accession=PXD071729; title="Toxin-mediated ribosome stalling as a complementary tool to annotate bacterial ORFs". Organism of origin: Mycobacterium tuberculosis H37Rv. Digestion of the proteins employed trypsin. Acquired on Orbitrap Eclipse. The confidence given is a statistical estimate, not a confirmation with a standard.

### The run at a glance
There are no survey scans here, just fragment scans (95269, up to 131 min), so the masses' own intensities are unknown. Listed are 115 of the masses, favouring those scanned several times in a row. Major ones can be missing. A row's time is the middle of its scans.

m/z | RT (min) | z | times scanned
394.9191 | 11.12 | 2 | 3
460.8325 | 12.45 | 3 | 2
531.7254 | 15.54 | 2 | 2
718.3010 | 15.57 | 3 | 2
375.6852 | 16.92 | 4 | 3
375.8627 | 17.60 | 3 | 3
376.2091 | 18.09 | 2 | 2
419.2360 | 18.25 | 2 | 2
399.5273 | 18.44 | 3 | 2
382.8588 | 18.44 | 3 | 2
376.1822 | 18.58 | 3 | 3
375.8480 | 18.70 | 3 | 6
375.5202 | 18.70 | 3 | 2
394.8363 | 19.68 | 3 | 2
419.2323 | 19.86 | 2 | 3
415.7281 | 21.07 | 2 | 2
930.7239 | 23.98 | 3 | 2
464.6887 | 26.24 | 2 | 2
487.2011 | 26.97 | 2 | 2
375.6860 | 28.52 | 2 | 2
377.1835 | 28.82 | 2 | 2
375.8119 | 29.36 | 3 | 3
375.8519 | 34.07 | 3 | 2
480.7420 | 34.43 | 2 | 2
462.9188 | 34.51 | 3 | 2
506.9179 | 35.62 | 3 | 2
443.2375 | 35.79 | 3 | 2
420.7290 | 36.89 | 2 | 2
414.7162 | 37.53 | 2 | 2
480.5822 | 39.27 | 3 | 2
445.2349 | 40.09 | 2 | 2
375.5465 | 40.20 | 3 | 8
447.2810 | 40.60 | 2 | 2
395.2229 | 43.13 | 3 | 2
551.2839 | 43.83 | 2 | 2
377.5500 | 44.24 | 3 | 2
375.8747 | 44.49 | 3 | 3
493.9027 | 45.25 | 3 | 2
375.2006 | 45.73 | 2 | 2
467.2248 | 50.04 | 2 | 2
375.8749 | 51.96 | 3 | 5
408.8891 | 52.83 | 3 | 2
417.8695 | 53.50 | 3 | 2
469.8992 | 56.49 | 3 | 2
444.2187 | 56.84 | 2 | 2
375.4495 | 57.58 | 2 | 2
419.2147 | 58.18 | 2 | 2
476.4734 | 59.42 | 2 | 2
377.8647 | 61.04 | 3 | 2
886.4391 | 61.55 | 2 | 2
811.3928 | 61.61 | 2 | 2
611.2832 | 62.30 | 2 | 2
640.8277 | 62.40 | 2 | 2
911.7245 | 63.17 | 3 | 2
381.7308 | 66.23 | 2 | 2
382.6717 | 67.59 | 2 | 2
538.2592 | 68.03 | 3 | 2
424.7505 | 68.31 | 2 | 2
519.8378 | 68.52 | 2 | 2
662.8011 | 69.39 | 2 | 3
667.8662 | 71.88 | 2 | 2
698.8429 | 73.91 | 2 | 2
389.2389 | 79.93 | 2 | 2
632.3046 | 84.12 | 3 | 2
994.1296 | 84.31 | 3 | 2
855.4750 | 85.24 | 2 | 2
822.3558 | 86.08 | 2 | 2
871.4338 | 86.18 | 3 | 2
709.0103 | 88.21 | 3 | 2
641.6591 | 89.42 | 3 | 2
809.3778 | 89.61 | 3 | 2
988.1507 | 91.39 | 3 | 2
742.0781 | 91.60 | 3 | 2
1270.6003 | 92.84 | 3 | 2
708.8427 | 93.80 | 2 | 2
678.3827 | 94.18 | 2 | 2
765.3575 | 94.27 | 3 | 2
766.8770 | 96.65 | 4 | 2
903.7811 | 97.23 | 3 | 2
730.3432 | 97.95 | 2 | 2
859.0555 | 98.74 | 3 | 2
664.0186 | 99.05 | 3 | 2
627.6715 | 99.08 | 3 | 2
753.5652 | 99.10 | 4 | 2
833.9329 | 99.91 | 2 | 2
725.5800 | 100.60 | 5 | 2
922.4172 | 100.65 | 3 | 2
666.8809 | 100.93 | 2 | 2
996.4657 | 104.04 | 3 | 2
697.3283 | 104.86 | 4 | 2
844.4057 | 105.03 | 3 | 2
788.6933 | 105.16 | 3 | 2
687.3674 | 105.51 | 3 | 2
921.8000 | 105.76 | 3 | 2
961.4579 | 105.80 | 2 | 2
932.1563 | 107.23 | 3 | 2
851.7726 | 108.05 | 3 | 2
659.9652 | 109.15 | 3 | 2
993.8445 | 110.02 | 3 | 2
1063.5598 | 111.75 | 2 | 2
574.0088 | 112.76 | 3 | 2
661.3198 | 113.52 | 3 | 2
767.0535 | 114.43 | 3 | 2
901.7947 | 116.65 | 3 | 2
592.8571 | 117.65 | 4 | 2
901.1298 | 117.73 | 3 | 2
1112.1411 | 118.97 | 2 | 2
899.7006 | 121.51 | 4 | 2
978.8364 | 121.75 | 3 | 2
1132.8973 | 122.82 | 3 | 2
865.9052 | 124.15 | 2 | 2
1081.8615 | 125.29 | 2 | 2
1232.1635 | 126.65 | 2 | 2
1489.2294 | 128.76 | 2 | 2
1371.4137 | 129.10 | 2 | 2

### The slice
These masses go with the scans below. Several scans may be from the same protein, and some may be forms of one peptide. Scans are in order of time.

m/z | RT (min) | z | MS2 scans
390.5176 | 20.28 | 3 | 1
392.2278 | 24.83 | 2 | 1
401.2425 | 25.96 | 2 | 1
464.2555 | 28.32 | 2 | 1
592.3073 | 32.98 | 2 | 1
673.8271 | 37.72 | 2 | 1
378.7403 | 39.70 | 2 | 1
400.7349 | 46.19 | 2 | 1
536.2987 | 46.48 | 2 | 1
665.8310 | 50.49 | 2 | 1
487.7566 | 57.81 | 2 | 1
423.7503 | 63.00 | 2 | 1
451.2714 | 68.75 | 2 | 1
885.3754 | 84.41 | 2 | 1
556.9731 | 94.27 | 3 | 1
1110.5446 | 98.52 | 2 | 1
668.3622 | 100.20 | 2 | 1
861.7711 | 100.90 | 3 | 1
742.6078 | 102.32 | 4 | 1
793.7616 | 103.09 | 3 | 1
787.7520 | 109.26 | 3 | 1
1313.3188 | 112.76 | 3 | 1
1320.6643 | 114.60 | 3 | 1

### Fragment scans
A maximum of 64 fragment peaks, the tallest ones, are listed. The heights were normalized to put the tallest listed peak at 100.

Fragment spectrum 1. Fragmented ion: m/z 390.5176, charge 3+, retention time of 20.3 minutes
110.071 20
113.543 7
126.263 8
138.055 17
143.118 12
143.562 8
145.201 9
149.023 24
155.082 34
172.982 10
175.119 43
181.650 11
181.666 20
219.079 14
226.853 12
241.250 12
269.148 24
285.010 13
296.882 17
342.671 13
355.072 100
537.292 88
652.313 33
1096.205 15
Matched peaks: 175.119 (y1 +R); 537.292 (y4 +PQH); 269.148 (y4^2); 652.313 (y5 +D); 110.071 (H immonium)
Interpretation: EAVAM[Oxidation]DPQHR (prob. 65%) or other (prob. 35%)
Protein: Phenolphthiocerol/phthiocerol polyketide synthase subunit D (ppsD, P9WQE3), if the peptide is right

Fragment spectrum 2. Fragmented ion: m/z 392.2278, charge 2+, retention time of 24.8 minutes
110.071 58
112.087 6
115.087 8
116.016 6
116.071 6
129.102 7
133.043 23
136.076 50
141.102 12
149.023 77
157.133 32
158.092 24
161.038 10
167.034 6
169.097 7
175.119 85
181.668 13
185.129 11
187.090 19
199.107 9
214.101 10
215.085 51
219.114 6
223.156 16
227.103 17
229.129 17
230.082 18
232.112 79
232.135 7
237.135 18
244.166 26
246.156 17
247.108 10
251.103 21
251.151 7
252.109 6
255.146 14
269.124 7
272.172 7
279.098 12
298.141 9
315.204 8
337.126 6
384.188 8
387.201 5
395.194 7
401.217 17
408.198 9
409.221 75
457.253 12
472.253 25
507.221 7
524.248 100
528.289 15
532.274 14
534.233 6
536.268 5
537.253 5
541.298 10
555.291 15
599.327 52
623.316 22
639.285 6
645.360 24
Matched peaks: 175.119 (y1 +R); 272.172 (y2 +P); 457.253 (y4 +GQ); 229.129 (y4^2); 528.289 (y5 +A); 599.327 (y6 +A); 185.129 (b2 +AL); 158.092 (y1-NH3); 255.146 (y2-NH3); 157.133 (a2); 112.087 (R-NH3 immonium)
Interpretation: ALAAGQPR (prob. 99%)
Protein: Phenolphthiocerol/phthiocerol polyketide synthase subunit D (ppsD, P9WQE3)

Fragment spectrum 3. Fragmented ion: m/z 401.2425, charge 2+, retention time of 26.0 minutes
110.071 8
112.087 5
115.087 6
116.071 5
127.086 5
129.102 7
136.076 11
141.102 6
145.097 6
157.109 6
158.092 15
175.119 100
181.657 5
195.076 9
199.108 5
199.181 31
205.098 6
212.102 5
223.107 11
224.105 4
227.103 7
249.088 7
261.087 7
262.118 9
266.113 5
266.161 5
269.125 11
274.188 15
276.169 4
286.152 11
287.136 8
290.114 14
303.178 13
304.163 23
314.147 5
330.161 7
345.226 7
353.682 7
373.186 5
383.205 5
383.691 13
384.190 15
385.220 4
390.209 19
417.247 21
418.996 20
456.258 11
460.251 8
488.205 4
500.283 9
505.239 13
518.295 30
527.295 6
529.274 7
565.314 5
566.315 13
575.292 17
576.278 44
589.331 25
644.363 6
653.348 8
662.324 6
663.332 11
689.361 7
Matched peaks: 175.119 (y1 +R); 274.188 (y2 +V); 345.226 (y3 +A); 460.251 (y4 +D); 456.258 (b4); 527.295 (b5 +A); 157.109 (y1-H2O); 158.092 (y1-NH3); 112.087 (R-NH3 immonium)
Interpretation: RLADAVR via the M+1 peak (prob. 95%)
Protein: Phenolphthiocerol/phthiocerol polyketide synthase subunit D (ppsD, P9WQE3)

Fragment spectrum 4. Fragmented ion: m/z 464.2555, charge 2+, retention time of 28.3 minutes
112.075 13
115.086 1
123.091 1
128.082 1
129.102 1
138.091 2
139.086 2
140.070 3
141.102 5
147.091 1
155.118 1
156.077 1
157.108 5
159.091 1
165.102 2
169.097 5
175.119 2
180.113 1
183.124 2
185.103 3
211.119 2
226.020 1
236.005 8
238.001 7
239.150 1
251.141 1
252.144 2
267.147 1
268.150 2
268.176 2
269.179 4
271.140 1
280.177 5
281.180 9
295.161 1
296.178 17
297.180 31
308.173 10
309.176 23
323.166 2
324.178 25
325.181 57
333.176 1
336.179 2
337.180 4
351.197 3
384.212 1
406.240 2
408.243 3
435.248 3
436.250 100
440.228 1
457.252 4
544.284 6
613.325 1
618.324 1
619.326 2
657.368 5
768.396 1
Matched peaks: 175.119 (y1 +R); 457.252 (y4 +PNA); 544.284 (y5 +S); 657.368 (y6 +L); 271.140 (b3 +AAQ); 157.108 (y1-H2O); 440.228 (y4-NH3); 768.396 (y7-NH3); 384.212 (y7-H2O^2); 115.086 (a2)
Interpretation: AAQLSPNAR (prob. 90%)
Protein: Phenolphthiocerol/phthiocerol polyketide synthase subunit D (ppsD, P9WQE3)

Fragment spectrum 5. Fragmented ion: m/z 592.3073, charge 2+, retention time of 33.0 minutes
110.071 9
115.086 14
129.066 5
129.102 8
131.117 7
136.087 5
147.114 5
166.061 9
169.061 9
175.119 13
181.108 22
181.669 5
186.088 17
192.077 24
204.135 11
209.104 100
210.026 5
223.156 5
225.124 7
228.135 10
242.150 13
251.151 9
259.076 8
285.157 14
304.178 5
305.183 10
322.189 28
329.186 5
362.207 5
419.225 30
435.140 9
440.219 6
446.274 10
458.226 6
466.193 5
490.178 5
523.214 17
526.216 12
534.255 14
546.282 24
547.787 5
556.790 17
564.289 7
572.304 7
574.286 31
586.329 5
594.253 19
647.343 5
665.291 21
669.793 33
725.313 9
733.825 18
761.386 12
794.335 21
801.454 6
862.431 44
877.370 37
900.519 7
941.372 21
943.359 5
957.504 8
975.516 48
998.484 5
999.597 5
Matched peaks: 147.114 (y1 +K); 204.135 (y2 +G); 305.183 (y3 +T); 362.207 (y4 +G); 419.225 (y5 +G); 534.255 (y6 +D); 647.343 (y7 +L); 761.386 (y8 +N); 862.431 (y9 +T); 975.516 (y10 +L); 556.790 (y11^2 +H); 209.104 (b2 +AH); 322.189 (b3 +L); 440.219 (b9^2); 129.102 (y1-H2O); 957.504 (y10-H2O); 547.787 (y11-H2O^2); 304.178 (b3-H2O); 181.108 (a2); 223.156 (int. HL-CO); 228.135 (int. NL); 251.151 (int. HL); 329.186 (int. LTN); 110.071 (H immonium)
Interpretation: AHLTNLDGGTGK (prob. 99%)
Protein: Phenolphthiocerol/phthiocerol polyketide synthase subunit D (ppsD, P9WQE3)
Likely co-fragmented peptide: IQM[Oxidation]EAAGMC[Carbamidomethyl]R/2 at m/z 591.76, with 175.119 (y1); 242.150 (b2); 466.193 (y3); 523.214 (y4); 594.253 (y5); 665.291 (y6); 794.335 (y7); 941.372 (y8)

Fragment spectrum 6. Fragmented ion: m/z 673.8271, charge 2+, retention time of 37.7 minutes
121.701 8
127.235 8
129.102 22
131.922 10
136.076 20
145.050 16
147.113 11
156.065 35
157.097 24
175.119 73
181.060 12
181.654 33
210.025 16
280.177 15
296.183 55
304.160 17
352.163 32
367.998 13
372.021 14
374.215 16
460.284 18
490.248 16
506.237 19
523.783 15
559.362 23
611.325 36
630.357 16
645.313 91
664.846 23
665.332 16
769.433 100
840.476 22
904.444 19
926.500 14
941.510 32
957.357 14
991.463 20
Matched peaks: 175.119 (y1 +R); 374.215 (y3 +AQ); 769.433 (y7); 840.476 (y8 +A); 941.510 (y9 +T)
Interpretation: SNGM[Oxidation]TAPNALAQR (prob. 90%)
Protein: Phenolphthiocerol/phthiocerol polyketide synthase subunit D (ppsD, P9WQE3)

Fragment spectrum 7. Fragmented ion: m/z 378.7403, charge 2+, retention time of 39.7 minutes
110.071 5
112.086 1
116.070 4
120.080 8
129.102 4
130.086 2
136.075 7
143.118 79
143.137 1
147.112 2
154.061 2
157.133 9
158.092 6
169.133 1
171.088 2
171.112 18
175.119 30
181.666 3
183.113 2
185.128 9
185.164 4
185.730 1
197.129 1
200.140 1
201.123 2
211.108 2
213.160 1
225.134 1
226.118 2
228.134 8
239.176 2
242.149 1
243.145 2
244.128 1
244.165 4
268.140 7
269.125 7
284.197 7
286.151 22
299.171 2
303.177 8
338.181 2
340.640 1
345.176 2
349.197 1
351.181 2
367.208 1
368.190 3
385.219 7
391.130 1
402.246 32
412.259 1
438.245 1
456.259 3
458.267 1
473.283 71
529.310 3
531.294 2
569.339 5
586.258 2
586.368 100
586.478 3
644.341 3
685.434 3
Matched peaks: 175.119 (y1 +R); 303.177 (y2 +Q); 402.246 (y3 +V); 473.283 (y4 +A); 586.368 (y5 +L); 685.434 (y6 +V); 171.112 (b2 +AV); 284.197 (b3 +L); 158.092 (y1-NH3); 286.151 (y2-NH3); 385.219 (y3-NH3); 456.259 (y4-NH3); 569.339 (y5-NH3); 143.118 (a2); 157.133 (int. LA-CO); 185.128 (int. LA); 185.164 (int. VL-CO); 200.140 (int. VQ-CO); 213.160 (int. VL); 228.134 (int. VQ); 299.171 (int. AVQ); 112.086 (R-NH3 immonium)
Interpretation: AVLAVQR (prob. 99%)
Protein: Phenolphthiocerol/phthiocerol polyketide synthase subunit D (ppsD, P9WQE3)

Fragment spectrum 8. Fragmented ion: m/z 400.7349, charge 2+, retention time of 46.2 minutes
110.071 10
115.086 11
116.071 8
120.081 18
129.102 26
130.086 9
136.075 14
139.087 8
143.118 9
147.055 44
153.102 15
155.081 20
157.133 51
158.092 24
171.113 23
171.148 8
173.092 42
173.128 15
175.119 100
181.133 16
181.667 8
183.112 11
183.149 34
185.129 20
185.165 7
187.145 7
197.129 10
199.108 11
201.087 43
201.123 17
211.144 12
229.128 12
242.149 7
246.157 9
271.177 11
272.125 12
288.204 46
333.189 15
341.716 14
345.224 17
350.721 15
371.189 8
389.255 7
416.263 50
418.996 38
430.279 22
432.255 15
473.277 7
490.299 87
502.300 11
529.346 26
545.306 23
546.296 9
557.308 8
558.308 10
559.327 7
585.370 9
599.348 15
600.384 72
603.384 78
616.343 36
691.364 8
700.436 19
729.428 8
Matched peaks: 175.119 (y1 +R); 288.204 (y2 +L); 345.224 (y3 +G); 416.263 (y4 +A); 529.346 (y5 +I); 600.384 (y6 +A); 729.428 (y7 +E); 201.087 (b2 +AE); 272.125 (b3 +A); 158.092 (y1-NH3); 271.177 (y2-NH3); 173.092 (a2); 242.149 (int. IAG)
Interpretation: AEAIAGLR (prob. 80%) or AEALGLAR (prob. 20%)
The fragments do not clearly separate these candidates.
Protein: Phenolphthiocerol/phthiocerol polyketide synthase subunit D (ppsD, P9WQE3), if the peptide is right

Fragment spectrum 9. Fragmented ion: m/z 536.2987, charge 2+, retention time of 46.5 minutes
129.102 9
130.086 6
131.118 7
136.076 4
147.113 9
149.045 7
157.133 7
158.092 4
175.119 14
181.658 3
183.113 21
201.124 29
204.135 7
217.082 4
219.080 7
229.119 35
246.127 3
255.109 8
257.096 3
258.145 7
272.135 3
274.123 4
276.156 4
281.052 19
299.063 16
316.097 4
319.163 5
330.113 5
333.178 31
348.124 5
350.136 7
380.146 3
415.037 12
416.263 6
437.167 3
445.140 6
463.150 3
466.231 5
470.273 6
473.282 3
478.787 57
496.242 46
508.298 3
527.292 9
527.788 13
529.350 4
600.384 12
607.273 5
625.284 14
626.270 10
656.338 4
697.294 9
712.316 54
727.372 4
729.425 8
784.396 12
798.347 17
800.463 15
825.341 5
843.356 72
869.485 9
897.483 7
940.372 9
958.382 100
Matched peaks: 175.119 (y1 +R); 416.263 (y4 +AGL); 529.350 (y5 +I); 600.384 (y6 +A); 729.425 (y7 +E); 800.463 (y8 +A); 478.787 (y9^2 +R); 272.135 (b2 +DR); 656.338 (b6); 727.372 (b7 +A); 784.396 (b8 +G); 897.483 (b9 +L); 158.092 (y1-NH3); 470.273 (y9-NH3^2); 255.109 (b2-NH3); 869.485 (a9); 527.292 (prec-H2O^2); 527.788 (prec-NH3^2)
Interpretation: DRAEAIAGLR (prob. 99%)
Protein: Phenolphthiocerol/phthiocerol polyketide synthase subunit D (ppsD, P9WQE3)
Likely co-fragmented peptide: IDMSEYGEK/2 at m/z 536.24, with 147.113 (y1); 229.119 (b2); 276.156 (y2); 333.178 (y3); 496.242 (y4); 625.284 (y5); 712.316 (y6); 843.356 (y7); 958.382 (y8)

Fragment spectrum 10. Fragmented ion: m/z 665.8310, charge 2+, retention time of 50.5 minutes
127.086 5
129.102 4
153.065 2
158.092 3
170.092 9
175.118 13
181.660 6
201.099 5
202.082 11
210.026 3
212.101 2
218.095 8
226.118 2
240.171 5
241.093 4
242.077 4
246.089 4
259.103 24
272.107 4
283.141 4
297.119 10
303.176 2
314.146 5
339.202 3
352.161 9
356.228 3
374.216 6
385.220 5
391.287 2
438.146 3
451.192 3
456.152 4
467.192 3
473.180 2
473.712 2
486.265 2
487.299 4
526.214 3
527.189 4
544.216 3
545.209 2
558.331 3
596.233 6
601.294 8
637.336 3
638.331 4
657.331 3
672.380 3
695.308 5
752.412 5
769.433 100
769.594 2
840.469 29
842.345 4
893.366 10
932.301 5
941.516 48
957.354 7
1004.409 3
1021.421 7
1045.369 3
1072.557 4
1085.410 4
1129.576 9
Compared with scan 6, this peptide measures about 15.99 Da lighter. The peaks in common include that scan's y1, y3, y7, y8 and y9.
Matched peaks: 175.118 (y1 +R); 303.176 (y2 +Q); 374.216 (y3 +A); 487.299 (y4 +L); 558.331 (y5 +A); 672.380 (y6 +N); 769.433 (y7 +P); 385.220 (y7^2); 840.469 (y8 +A); 941.516 (y9 +T); 1072.557 (y10 +M); 1129.576 (y11 +G); 202.082 (b2 +SN); 259.103 (b3 +G); 158.092 (y1-NH3); 752.412 (y7-NH3); 241.093 (b3-H2O); 242.077 (b3-NH3); 473.180 (b5-H2O); 544.216 (b6-H2O); 545.209 (b6-NH3); 212.101 (int. PN); 283.141 (int. APN)
Interpretation: SNGMTAPNALAQR (prob. 99%)
Protein: Phenolphthiocerol/phthiocerol polyketide synthase subunit D (ppsD, P9WQE3)

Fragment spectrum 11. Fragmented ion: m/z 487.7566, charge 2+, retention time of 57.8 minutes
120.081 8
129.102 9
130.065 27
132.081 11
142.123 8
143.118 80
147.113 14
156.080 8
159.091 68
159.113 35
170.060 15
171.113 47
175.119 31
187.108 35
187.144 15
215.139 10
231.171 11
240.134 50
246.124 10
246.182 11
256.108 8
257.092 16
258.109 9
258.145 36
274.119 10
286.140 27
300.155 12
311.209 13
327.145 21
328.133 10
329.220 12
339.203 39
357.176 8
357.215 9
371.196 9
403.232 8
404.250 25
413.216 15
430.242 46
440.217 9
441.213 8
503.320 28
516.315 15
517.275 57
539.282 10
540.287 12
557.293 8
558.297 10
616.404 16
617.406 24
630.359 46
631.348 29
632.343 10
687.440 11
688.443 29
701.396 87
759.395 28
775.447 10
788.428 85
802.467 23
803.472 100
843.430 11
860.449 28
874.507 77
Matched peaks: 175.119 (y1 +R); 430.242 (y4 +PTG); 517.275 (y5 +S); 630.359 (y6 +L); 701.396 (y7 +A); 788.428 (y8 +S); 274.119 (b2 +WS); 413.216 (y4-NH3); 256.108 (b2-H2O); 327.145 (b3-H2O); 246.124 (a2); 159.091 (W immonium)
Interpretation: WSALSPTGR (prob. 99%)
Protein: Phenolphthiocerol/phthiocerol polyketide synthase subunit D (ppsD, P9WQE3)
Likely co-fragmented peptide: VADAIVSAVK/2 at m/z 486.79, with 147.113 (y1); 171.113 (b2); 246.182 (y2); 286.140 (b3); 357.176 (b4); 404.250 (y4); 503.320 (y5); 616.404 (y6); 687.440 (y7); 802.467 (y8)

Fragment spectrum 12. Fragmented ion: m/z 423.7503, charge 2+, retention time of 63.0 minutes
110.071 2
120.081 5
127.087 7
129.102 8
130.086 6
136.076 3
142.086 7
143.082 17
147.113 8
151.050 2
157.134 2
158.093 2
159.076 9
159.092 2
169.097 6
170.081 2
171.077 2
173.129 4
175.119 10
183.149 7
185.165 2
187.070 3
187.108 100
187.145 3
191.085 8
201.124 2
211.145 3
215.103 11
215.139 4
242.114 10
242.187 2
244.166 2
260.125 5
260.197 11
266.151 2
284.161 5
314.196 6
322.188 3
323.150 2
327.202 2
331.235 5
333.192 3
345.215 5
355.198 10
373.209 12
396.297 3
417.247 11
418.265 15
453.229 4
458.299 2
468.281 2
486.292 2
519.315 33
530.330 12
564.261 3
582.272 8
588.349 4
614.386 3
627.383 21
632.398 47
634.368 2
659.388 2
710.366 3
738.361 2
Matched peaks: 147.113 (y1 +K); 260.197 (y2 +L); 331.235 (y3 +A); 418.265 (y4 +S); 519.315 (y5 +T); 632.398 (y6 +I); 215.103 (b2 +DV); 129.102 (y1-H2O); 130.086 (y1-NH3); 242.187 (y2-H2O); 201.124 (y4-NH3^2); 614.386 (y6-H2O); 187.108 (a2); 159.076 (int. SA); 187.145 (int. IT-CO); 215.139 (int. IT); 242.114 (int. TSA-H2O); 260.125 (int. TSA); 373.209 (int. ITSA)
Interpretation: DVITSALK (prob. 99%)
Protein: Phenolphthiocerol/phthiocerol polyketide synthase subunit D (ppsD, P9WQE3)

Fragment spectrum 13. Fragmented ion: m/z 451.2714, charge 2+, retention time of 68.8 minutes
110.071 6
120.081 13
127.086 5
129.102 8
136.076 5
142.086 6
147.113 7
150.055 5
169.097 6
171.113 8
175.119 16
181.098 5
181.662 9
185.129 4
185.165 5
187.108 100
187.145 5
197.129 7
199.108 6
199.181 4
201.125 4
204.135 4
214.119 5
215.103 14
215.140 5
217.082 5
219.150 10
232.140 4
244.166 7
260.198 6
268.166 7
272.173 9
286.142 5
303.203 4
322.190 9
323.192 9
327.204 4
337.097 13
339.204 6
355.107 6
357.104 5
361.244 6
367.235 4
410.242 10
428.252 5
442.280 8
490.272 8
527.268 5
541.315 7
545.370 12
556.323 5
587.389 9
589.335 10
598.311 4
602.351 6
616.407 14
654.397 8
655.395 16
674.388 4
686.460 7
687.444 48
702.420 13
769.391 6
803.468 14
Matched peaks: 147.113 (y1 +K); 260.198 (y2 +L); 361.244 (y3 +T); 545.370 (y5 +AL); 616.407 (y6 +A); 687.444 (y7 +A); 215.103 (b2 +DV); 286.142 (b3 +A); 129.102 (y1-H2O); 187.108 (a2); 214.119 (int. AAA); 327.204 (int. AAAL)
Interpretation: DVAAALTLK (prob. 99%)
Protein: N-acetylmuramoyl-L-alanine amidase domain-containing protein (Rv3594, I6Y3Z2)

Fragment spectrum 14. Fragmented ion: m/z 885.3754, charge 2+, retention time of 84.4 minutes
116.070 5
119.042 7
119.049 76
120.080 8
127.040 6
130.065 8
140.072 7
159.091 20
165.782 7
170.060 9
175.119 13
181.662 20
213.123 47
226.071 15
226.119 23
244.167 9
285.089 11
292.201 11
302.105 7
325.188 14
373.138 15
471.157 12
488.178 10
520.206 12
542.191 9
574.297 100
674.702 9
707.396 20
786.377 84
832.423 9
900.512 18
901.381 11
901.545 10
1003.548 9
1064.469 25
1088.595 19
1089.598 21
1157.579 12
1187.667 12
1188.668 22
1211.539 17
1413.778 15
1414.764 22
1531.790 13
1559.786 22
Matched peaks: 175.119 (y1 +R); 574.297 (y6); 786.377 (y8 +PD); 1064.469 (y10 +YD); 1211.539 (y11 +F); 488.178 (b4); 373.138 (int. DADA); 120.080 (F immonium); 159.091 (W immonium)
Interpretation: WDADAFYDPDPSASGR (prob. 90%)
Protein: Phenolphthiocerol/phthiocerol polyketide synthase subunit D (ppsD, P9WQE3)

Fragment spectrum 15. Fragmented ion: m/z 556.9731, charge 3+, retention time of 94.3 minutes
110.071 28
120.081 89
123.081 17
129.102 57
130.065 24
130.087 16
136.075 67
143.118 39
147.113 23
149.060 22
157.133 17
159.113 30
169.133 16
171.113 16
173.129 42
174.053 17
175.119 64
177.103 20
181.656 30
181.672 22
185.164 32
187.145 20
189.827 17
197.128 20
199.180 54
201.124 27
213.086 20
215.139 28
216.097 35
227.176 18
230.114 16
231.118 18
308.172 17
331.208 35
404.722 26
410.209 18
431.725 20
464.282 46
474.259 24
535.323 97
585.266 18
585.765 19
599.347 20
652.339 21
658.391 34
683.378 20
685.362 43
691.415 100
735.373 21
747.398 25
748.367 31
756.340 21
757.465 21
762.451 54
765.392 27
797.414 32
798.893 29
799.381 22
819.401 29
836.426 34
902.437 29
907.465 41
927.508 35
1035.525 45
Matched peaks: 147.113 (y1 +K); 464.282 (y4 +GFI); 535.323 (y5 +A); 691.415 (y7 +GV); 762.451 (y8 +A); 216.097 (b2 +TN); 765.392 (b7); 836.426 (b8 +A); 907.465 (b9 +A); 1035.525 (b11 +AG); 129.102 (y1-H2O); 130.087 (y1-NH3); 748.367 (b7-NH3); 819.401 (b8-NH3); 410.209 (b8-NH3^2); 308.172 (int. IGH); 110.071 (H immonium); 120.081 (F immonium)
Interpretation: TNIGHLEAAAGVAGFIK (prob. 99%)
Protein: Phenolphthiocerol/phthiocerol polyketide synthase subunit D (ppsD, P9WQE3)

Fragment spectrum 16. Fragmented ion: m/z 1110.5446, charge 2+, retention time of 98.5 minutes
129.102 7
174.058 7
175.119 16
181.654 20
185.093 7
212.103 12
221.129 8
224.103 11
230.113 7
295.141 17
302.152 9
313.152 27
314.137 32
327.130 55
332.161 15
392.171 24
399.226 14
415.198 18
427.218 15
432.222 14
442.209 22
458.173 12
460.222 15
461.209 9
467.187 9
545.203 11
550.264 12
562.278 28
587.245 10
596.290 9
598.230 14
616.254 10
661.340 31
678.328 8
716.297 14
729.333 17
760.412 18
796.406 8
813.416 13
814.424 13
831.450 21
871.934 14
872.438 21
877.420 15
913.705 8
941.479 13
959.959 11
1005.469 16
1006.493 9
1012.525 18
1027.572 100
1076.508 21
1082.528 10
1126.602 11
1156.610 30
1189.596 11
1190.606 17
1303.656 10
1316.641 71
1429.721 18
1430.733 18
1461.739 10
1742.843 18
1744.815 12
Matched peaks: 175.119 (y1 +R); 392.171 (y3 +GC[Carbamidomethyl]); 562.278 (y5 +GI); 661.340 (y6 +V); 760.412 (y7 +V); 831.450 (y8 +A); 1027.572 (y10 +PV); 1156.610 (y11 +E); 1316.641 (y12 +C[Carbamidomethyl]); 1429.721 (y13 +I); 1742.843 (y16 +PTD); 871.934 (y16^2); 230.113 (b3 +AGT); 814.424 (y8-NH3); 212.103 (b3-H2O); 313.152 (b4-H2O); 460.222 (b5-H2O); 427.218 (int. PTDI); 587.245 (int. PTDIC[Carbamidomethyl]); 872.438 (y16^2 iso1); 1430.733 (y13 iso1)
Interpretation: AGTTFPTDIC[Carbamidomethyl]EPVAVVGIGC[Carbamidomethyl]R (prob. 99%)
Protein: Phenolphthiocerol/phthiocerol polyketide synthase subunit D (ppsD, P9WQE3)

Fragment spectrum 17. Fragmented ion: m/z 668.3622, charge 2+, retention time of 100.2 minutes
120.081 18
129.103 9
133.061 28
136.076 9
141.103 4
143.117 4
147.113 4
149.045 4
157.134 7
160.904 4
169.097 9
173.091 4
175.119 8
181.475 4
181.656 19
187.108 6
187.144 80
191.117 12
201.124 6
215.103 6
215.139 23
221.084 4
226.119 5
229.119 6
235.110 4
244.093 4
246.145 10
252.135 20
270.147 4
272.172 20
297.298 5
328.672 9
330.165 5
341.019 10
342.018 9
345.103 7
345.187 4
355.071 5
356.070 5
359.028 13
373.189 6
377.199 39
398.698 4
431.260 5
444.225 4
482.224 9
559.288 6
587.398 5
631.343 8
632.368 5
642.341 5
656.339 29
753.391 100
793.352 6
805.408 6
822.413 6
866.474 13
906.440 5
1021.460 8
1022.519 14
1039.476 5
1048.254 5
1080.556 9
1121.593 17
Matched peaks: 147.113 (y1 +K); 431.260 (y4 +LGN); 631.343 (y6 +AE); 1022.519 (y9 +DYL); 1121.593 (y10 +V); 215.139 (b2 +TI); 129.103 (y1-H2O); 187.144 (a2); 136.076 (Y immonium)
Interpretation: TIVDYLAELGNK (prob. 90%)
Protein: N-acetylmuramoyl-L-alanine amidase domain-containing protein (Rv3594, I6Y3Z2)
Likely co-fragmented peptide: AFTAAYDALDVLPPSAEPR/3 at m/z 668.68, with 175.119 (y1); 272.172 (y2); 559.288 (y5); 656.339 (y6); 753.391 (y7); 866.474 (y8); 1039.476 (b10)

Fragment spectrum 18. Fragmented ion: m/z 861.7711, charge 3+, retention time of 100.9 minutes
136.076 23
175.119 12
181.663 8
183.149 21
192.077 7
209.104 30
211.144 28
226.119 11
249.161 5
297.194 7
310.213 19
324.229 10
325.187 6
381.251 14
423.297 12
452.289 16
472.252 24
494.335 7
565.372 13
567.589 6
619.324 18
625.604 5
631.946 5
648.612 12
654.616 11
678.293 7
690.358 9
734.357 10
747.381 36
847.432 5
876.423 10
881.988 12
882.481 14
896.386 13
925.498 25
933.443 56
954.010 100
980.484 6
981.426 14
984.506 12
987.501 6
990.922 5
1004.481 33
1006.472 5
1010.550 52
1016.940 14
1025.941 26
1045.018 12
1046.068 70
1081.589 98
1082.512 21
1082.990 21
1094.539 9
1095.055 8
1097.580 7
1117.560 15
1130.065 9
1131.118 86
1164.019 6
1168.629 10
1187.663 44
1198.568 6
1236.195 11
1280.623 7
Matched peaks: 175.119 (y1 +R); 734.357 (y6); 984.506 (y8 +HL); 1097.580 (y9 +I); 1168.629 (y10 +A); 987.501 (y18^2); 1045.018 (y19^2 +D); 1094.539 (y20^2 +V); 1130.065 (y21^2 +A); 226.119 (b3 +GPA); 325.187 (b4 +V); 297.194 (a4)
Interpretation: GPAVAVDTAC[Carbamidomethyl]SSSLVAIHLAC[Carbamidomethyl]QSLR (prob. 90%)
Protein: Phenolphthiocerol/phthiocerol polyketide synthase subunit D (ppsD, P9WQE3)
Likely co-fragmented peptide: AHPDAELFVHPEC[Carbamidomethyl]GC[Carbamidomethyl]ATSALYLAGEGAFPAER/4 at m/z 861.65, with 209.104 (b2); 472.252 (y4); 619.324 (y5); 690.358 (y6); 747.381 (y7); 876.423 (y8); 933.443 (y9); 980.484 (b9); 1004.481 (y10); 1117.560 (y11); 1280.623 (y12)

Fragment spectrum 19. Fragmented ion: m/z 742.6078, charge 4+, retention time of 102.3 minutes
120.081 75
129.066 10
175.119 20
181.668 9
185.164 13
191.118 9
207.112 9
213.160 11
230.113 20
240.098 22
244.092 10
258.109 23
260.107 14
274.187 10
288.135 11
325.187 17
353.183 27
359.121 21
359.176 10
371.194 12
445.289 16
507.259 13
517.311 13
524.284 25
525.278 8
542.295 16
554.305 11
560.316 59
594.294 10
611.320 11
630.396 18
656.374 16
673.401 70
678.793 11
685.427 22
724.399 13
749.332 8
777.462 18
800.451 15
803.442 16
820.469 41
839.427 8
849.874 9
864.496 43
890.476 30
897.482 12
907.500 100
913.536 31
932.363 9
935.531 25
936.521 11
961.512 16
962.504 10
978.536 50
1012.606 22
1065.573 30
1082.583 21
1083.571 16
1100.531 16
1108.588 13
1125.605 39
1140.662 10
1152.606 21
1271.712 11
Matched peaks: 175.119 (y1 +R); 897.482 (y7); 1065.573 (y9 +PA); 1152.606 (y10 +S); 890.476 (y17^2); 932.363 (b8); 678.793 (b13^2); 524.284 (y9-H2O^2); 849.874 (b17-H2O^2); 120.081 (F immonium)
Interpretation: EC[Carbamidomethyl]AHAHPEAQGPATGTTVSPADFYALLR (prob. 90%)
Protein: Phenolphthiocerol/phthiocerol polyketide synthase subunit D (ppsD, P9WQE3)
Likely co-fragmented peptide: IVMQVLDPINLTK/2 at m/z 742.43, with 213.160 (b2); 685.427 (y6); 800.451 (y7); 913.536 (y8); 1012.606 (y9); 1140.662 (y10)

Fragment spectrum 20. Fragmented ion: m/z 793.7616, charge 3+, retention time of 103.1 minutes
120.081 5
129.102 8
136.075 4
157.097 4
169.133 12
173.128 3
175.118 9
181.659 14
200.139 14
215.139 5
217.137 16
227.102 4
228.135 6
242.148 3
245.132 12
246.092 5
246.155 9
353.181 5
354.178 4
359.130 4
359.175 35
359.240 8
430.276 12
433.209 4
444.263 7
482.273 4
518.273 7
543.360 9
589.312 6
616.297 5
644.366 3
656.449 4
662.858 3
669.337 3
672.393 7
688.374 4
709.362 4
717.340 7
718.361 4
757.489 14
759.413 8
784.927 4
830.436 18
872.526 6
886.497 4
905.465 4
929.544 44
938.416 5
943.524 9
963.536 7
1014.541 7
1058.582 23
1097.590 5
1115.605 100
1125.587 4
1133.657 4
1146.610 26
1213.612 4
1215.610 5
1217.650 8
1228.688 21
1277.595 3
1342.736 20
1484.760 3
Matched peaks: 175.118 (y1 +R); 518.273 (y4 +TQN); 589.312 (y5 +A); 688.374 (y6 +V); 759.413 (y7 +A); 830.436 (y8 +A); 943.524 (y9 +I); 1125.587 (y22^2)
Interpretation: QTVIAGPPEQVDTVIAAVATQNR via the M+1 peak (prob. 85%) or other (prob. 15%)
Protein: Phenolphthiocerol/phthiocerol polyketide synthase subunit D (ppsD, P9WQE3)

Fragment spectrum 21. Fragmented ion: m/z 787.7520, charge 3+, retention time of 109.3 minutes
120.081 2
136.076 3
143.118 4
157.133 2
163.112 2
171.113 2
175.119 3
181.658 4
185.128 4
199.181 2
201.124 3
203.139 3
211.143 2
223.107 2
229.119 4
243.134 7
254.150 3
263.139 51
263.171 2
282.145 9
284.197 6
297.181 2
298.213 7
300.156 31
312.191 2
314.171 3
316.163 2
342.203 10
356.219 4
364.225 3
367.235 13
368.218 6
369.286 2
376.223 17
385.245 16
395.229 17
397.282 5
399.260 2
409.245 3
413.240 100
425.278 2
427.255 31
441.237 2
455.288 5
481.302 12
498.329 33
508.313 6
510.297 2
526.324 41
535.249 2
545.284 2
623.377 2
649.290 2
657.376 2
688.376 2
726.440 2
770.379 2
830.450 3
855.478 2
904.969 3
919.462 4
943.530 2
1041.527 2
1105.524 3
Matched peaks: 175.119 (y1 +R); 688.376 (y6); 830.450 (y8 +AA); 943.530 (y9 +I)
Interpretation: [Gln->pyro-Glu]-QTVIAGPPEQVDTVIAAVATQNR (prob. 60%) or other (prob. 40%)
Protein: Phenolphthiocerol/phthiocerol polyketide synthase subunit D (ppsD, P9WQE3), if the peptide is right

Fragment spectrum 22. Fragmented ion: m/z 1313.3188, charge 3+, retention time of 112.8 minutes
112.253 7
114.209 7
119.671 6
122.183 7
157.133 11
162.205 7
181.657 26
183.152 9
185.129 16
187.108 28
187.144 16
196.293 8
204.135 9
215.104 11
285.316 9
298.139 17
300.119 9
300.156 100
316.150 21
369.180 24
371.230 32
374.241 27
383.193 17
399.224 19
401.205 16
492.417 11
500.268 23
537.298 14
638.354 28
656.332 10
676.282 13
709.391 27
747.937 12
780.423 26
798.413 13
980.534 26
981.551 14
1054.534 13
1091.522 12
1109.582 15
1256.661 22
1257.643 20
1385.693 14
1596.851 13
Matched peaks: 204.135 (y2 +GK); 374.241 (y4 +GL); 537.298 (y5 +Y); 638.354 (y6 +T); 709.391 (y7 +A); 780.423 (y8 +A); 980.534 (y10 +SL); 1109.582 (y11 +E); 1256.661 (y12 +F); 1385.693 (y13 +E); 798.413 (y15^2 +PI); 185.129 (b2 +LA); 300.156 (b3 +D); 399.224 (b4 +V); 500.268 (b5 +T); 187.108 (y2-NH3); 157.133 (a2); 371.230 (a4); 215.104 (int. DV); 298.139 (int. DVT-H2O); 300.119 (int. PDS); 316.150 (int. DVT); 383.193 (int. LGDP); 401.205 (int. ESLA)
Interpretation: LADVTPDSVNYVETHGTGTVLGDPIEFESLAATYGLGK via the M+1 peak (prob. 90%)
Protein: Phenolphthiocerol/phthiocerol polyketide synthase subunit D (ppsD, P9WQE3)

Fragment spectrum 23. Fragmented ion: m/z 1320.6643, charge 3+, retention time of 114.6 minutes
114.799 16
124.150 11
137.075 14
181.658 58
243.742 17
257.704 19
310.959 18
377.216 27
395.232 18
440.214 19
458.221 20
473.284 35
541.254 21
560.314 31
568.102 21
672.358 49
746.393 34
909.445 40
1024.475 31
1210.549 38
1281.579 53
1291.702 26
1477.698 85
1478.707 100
Matched peaks: 473.284 (y4); 560.314 (y5 +S); 746.393 (y6 +W); 909.445 (y7 +Y); 1024.475 (y8 +D); 1210.549 (y10 +DA); 1281.579 (y11 +A); 1477.698 (y13 +PV); 458.221 (b5); 672.358 (b7 +LT); 1291.702 (b13); 440.214 (b5-H2O); 1478.707 (y13 iso1)
Interpretation: SALADLTPQPPSIPIISTTYESAQPVADADYWSANLR via the M+1 peak (prob. 90%)
Protein: Phenolphthiocerol/phthiocerol polyketide synthase subunit D (ppsD, P9WQE3)

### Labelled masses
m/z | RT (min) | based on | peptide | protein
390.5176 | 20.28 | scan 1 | EAVAM[Oxidation]DPQHR (uncertain) | ppsD, if the peptide is right
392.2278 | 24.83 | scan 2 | ALAAGQPR | ppsD
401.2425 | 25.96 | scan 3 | RLADAVR via the M+1 peak | ppsD
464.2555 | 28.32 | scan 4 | AAQLSPNAR | ppsD
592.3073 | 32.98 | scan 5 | AHLTNLDGGTGK | ppsD
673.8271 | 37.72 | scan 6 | SNGM[Oxidation]TAPNALAQR | ppsD
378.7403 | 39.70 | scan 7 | AVLAVQR | ppsD
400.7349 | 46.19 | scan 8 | AEAIAGLR (uncertain) | ppsD, if the peptide is right
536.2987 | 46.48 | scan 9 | DRAEAIAGLR | ppsD
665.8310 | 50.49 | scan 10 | SNGMTAPNALAQR | ppsD
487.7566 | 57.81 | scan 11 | WSALSPTGR | ppsD
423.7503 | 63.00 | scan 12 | DVITSALK | ppsD
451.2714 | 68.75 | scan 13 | DVAAALTLK | N-acetylmuramoyl-L-alanine amidase domain-containing protein (I6Y3Z2)
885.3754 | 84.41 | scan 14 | WDADAFYDPDPSASGR | ppsD
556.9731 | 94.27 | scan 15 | TNIGHLEAAAGVAGFIK | ppsD
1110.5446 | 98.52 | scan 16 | AGTTFPTDIC[Carbamidomethyl]EPVAVVGIGC[Carbamidomethyl]R | ppsD
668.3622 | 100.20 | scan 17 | TIVDYLAELGNK | N-acetylmuramoyl-L-alanine amidase domain-containing protein (I6Y3Z2)
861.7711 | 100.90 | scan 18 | GPAVAVDTAC[Carbamidomethyl]SSSLVAIHLAC[Carbamidomethyl]QSLR | ppsD
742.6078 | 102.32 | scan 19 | EC[Carbamidomethyl]AHAHPEAQGPATGTTVSPADFYALLR | ppsD
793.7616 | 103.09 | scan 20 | QTVIAGPPEQVDTVIAAVATQNR via the M+1 peak | ppsD
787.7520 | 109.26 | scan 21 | [Gln->pyro-Glu]-QTVIAGPPEQVDTVIAAVATQNR (uncertain) | ppsD, if the peptide is right
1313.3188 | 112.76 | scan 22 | LADVTPDSVNYVETHGTGTVLGDPIEFESLAATYGLGK via the M+1 peak | ppsD
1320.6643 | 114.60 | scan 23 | SALADLTPQPPSIPIISTTYESAQPVADADYWSANLR via the M+1 peak | ppsD

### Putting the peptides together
- Scans 2, 3, 4, 5, 6, 7, 9, 10, 11, 12, 14, 15, 16, 18, 19, 20, 22 and 23: 17 peptides of Phenolphthiocerol/phthiocerol polyketide synthase subunit D (ppsD, P9WQE3). These scans cover residues 8-16, 26-46, 76-91, 198-222, 249-257, 281-287, 307-365, 379-402, 533-550, 722-744, 769-805, 1036-1063 and 1156-1167 of its 1827 residues. Scans 1, 8 and 21 may belong here too.
- Scans 13 and 17: 2 peptides of N-acetylmuramoyl-L-alanine amidase domain-containing protein (Rv3594, I6Y3Z2). These scans cover residues 139-147 and 243-254 of its 275 residues.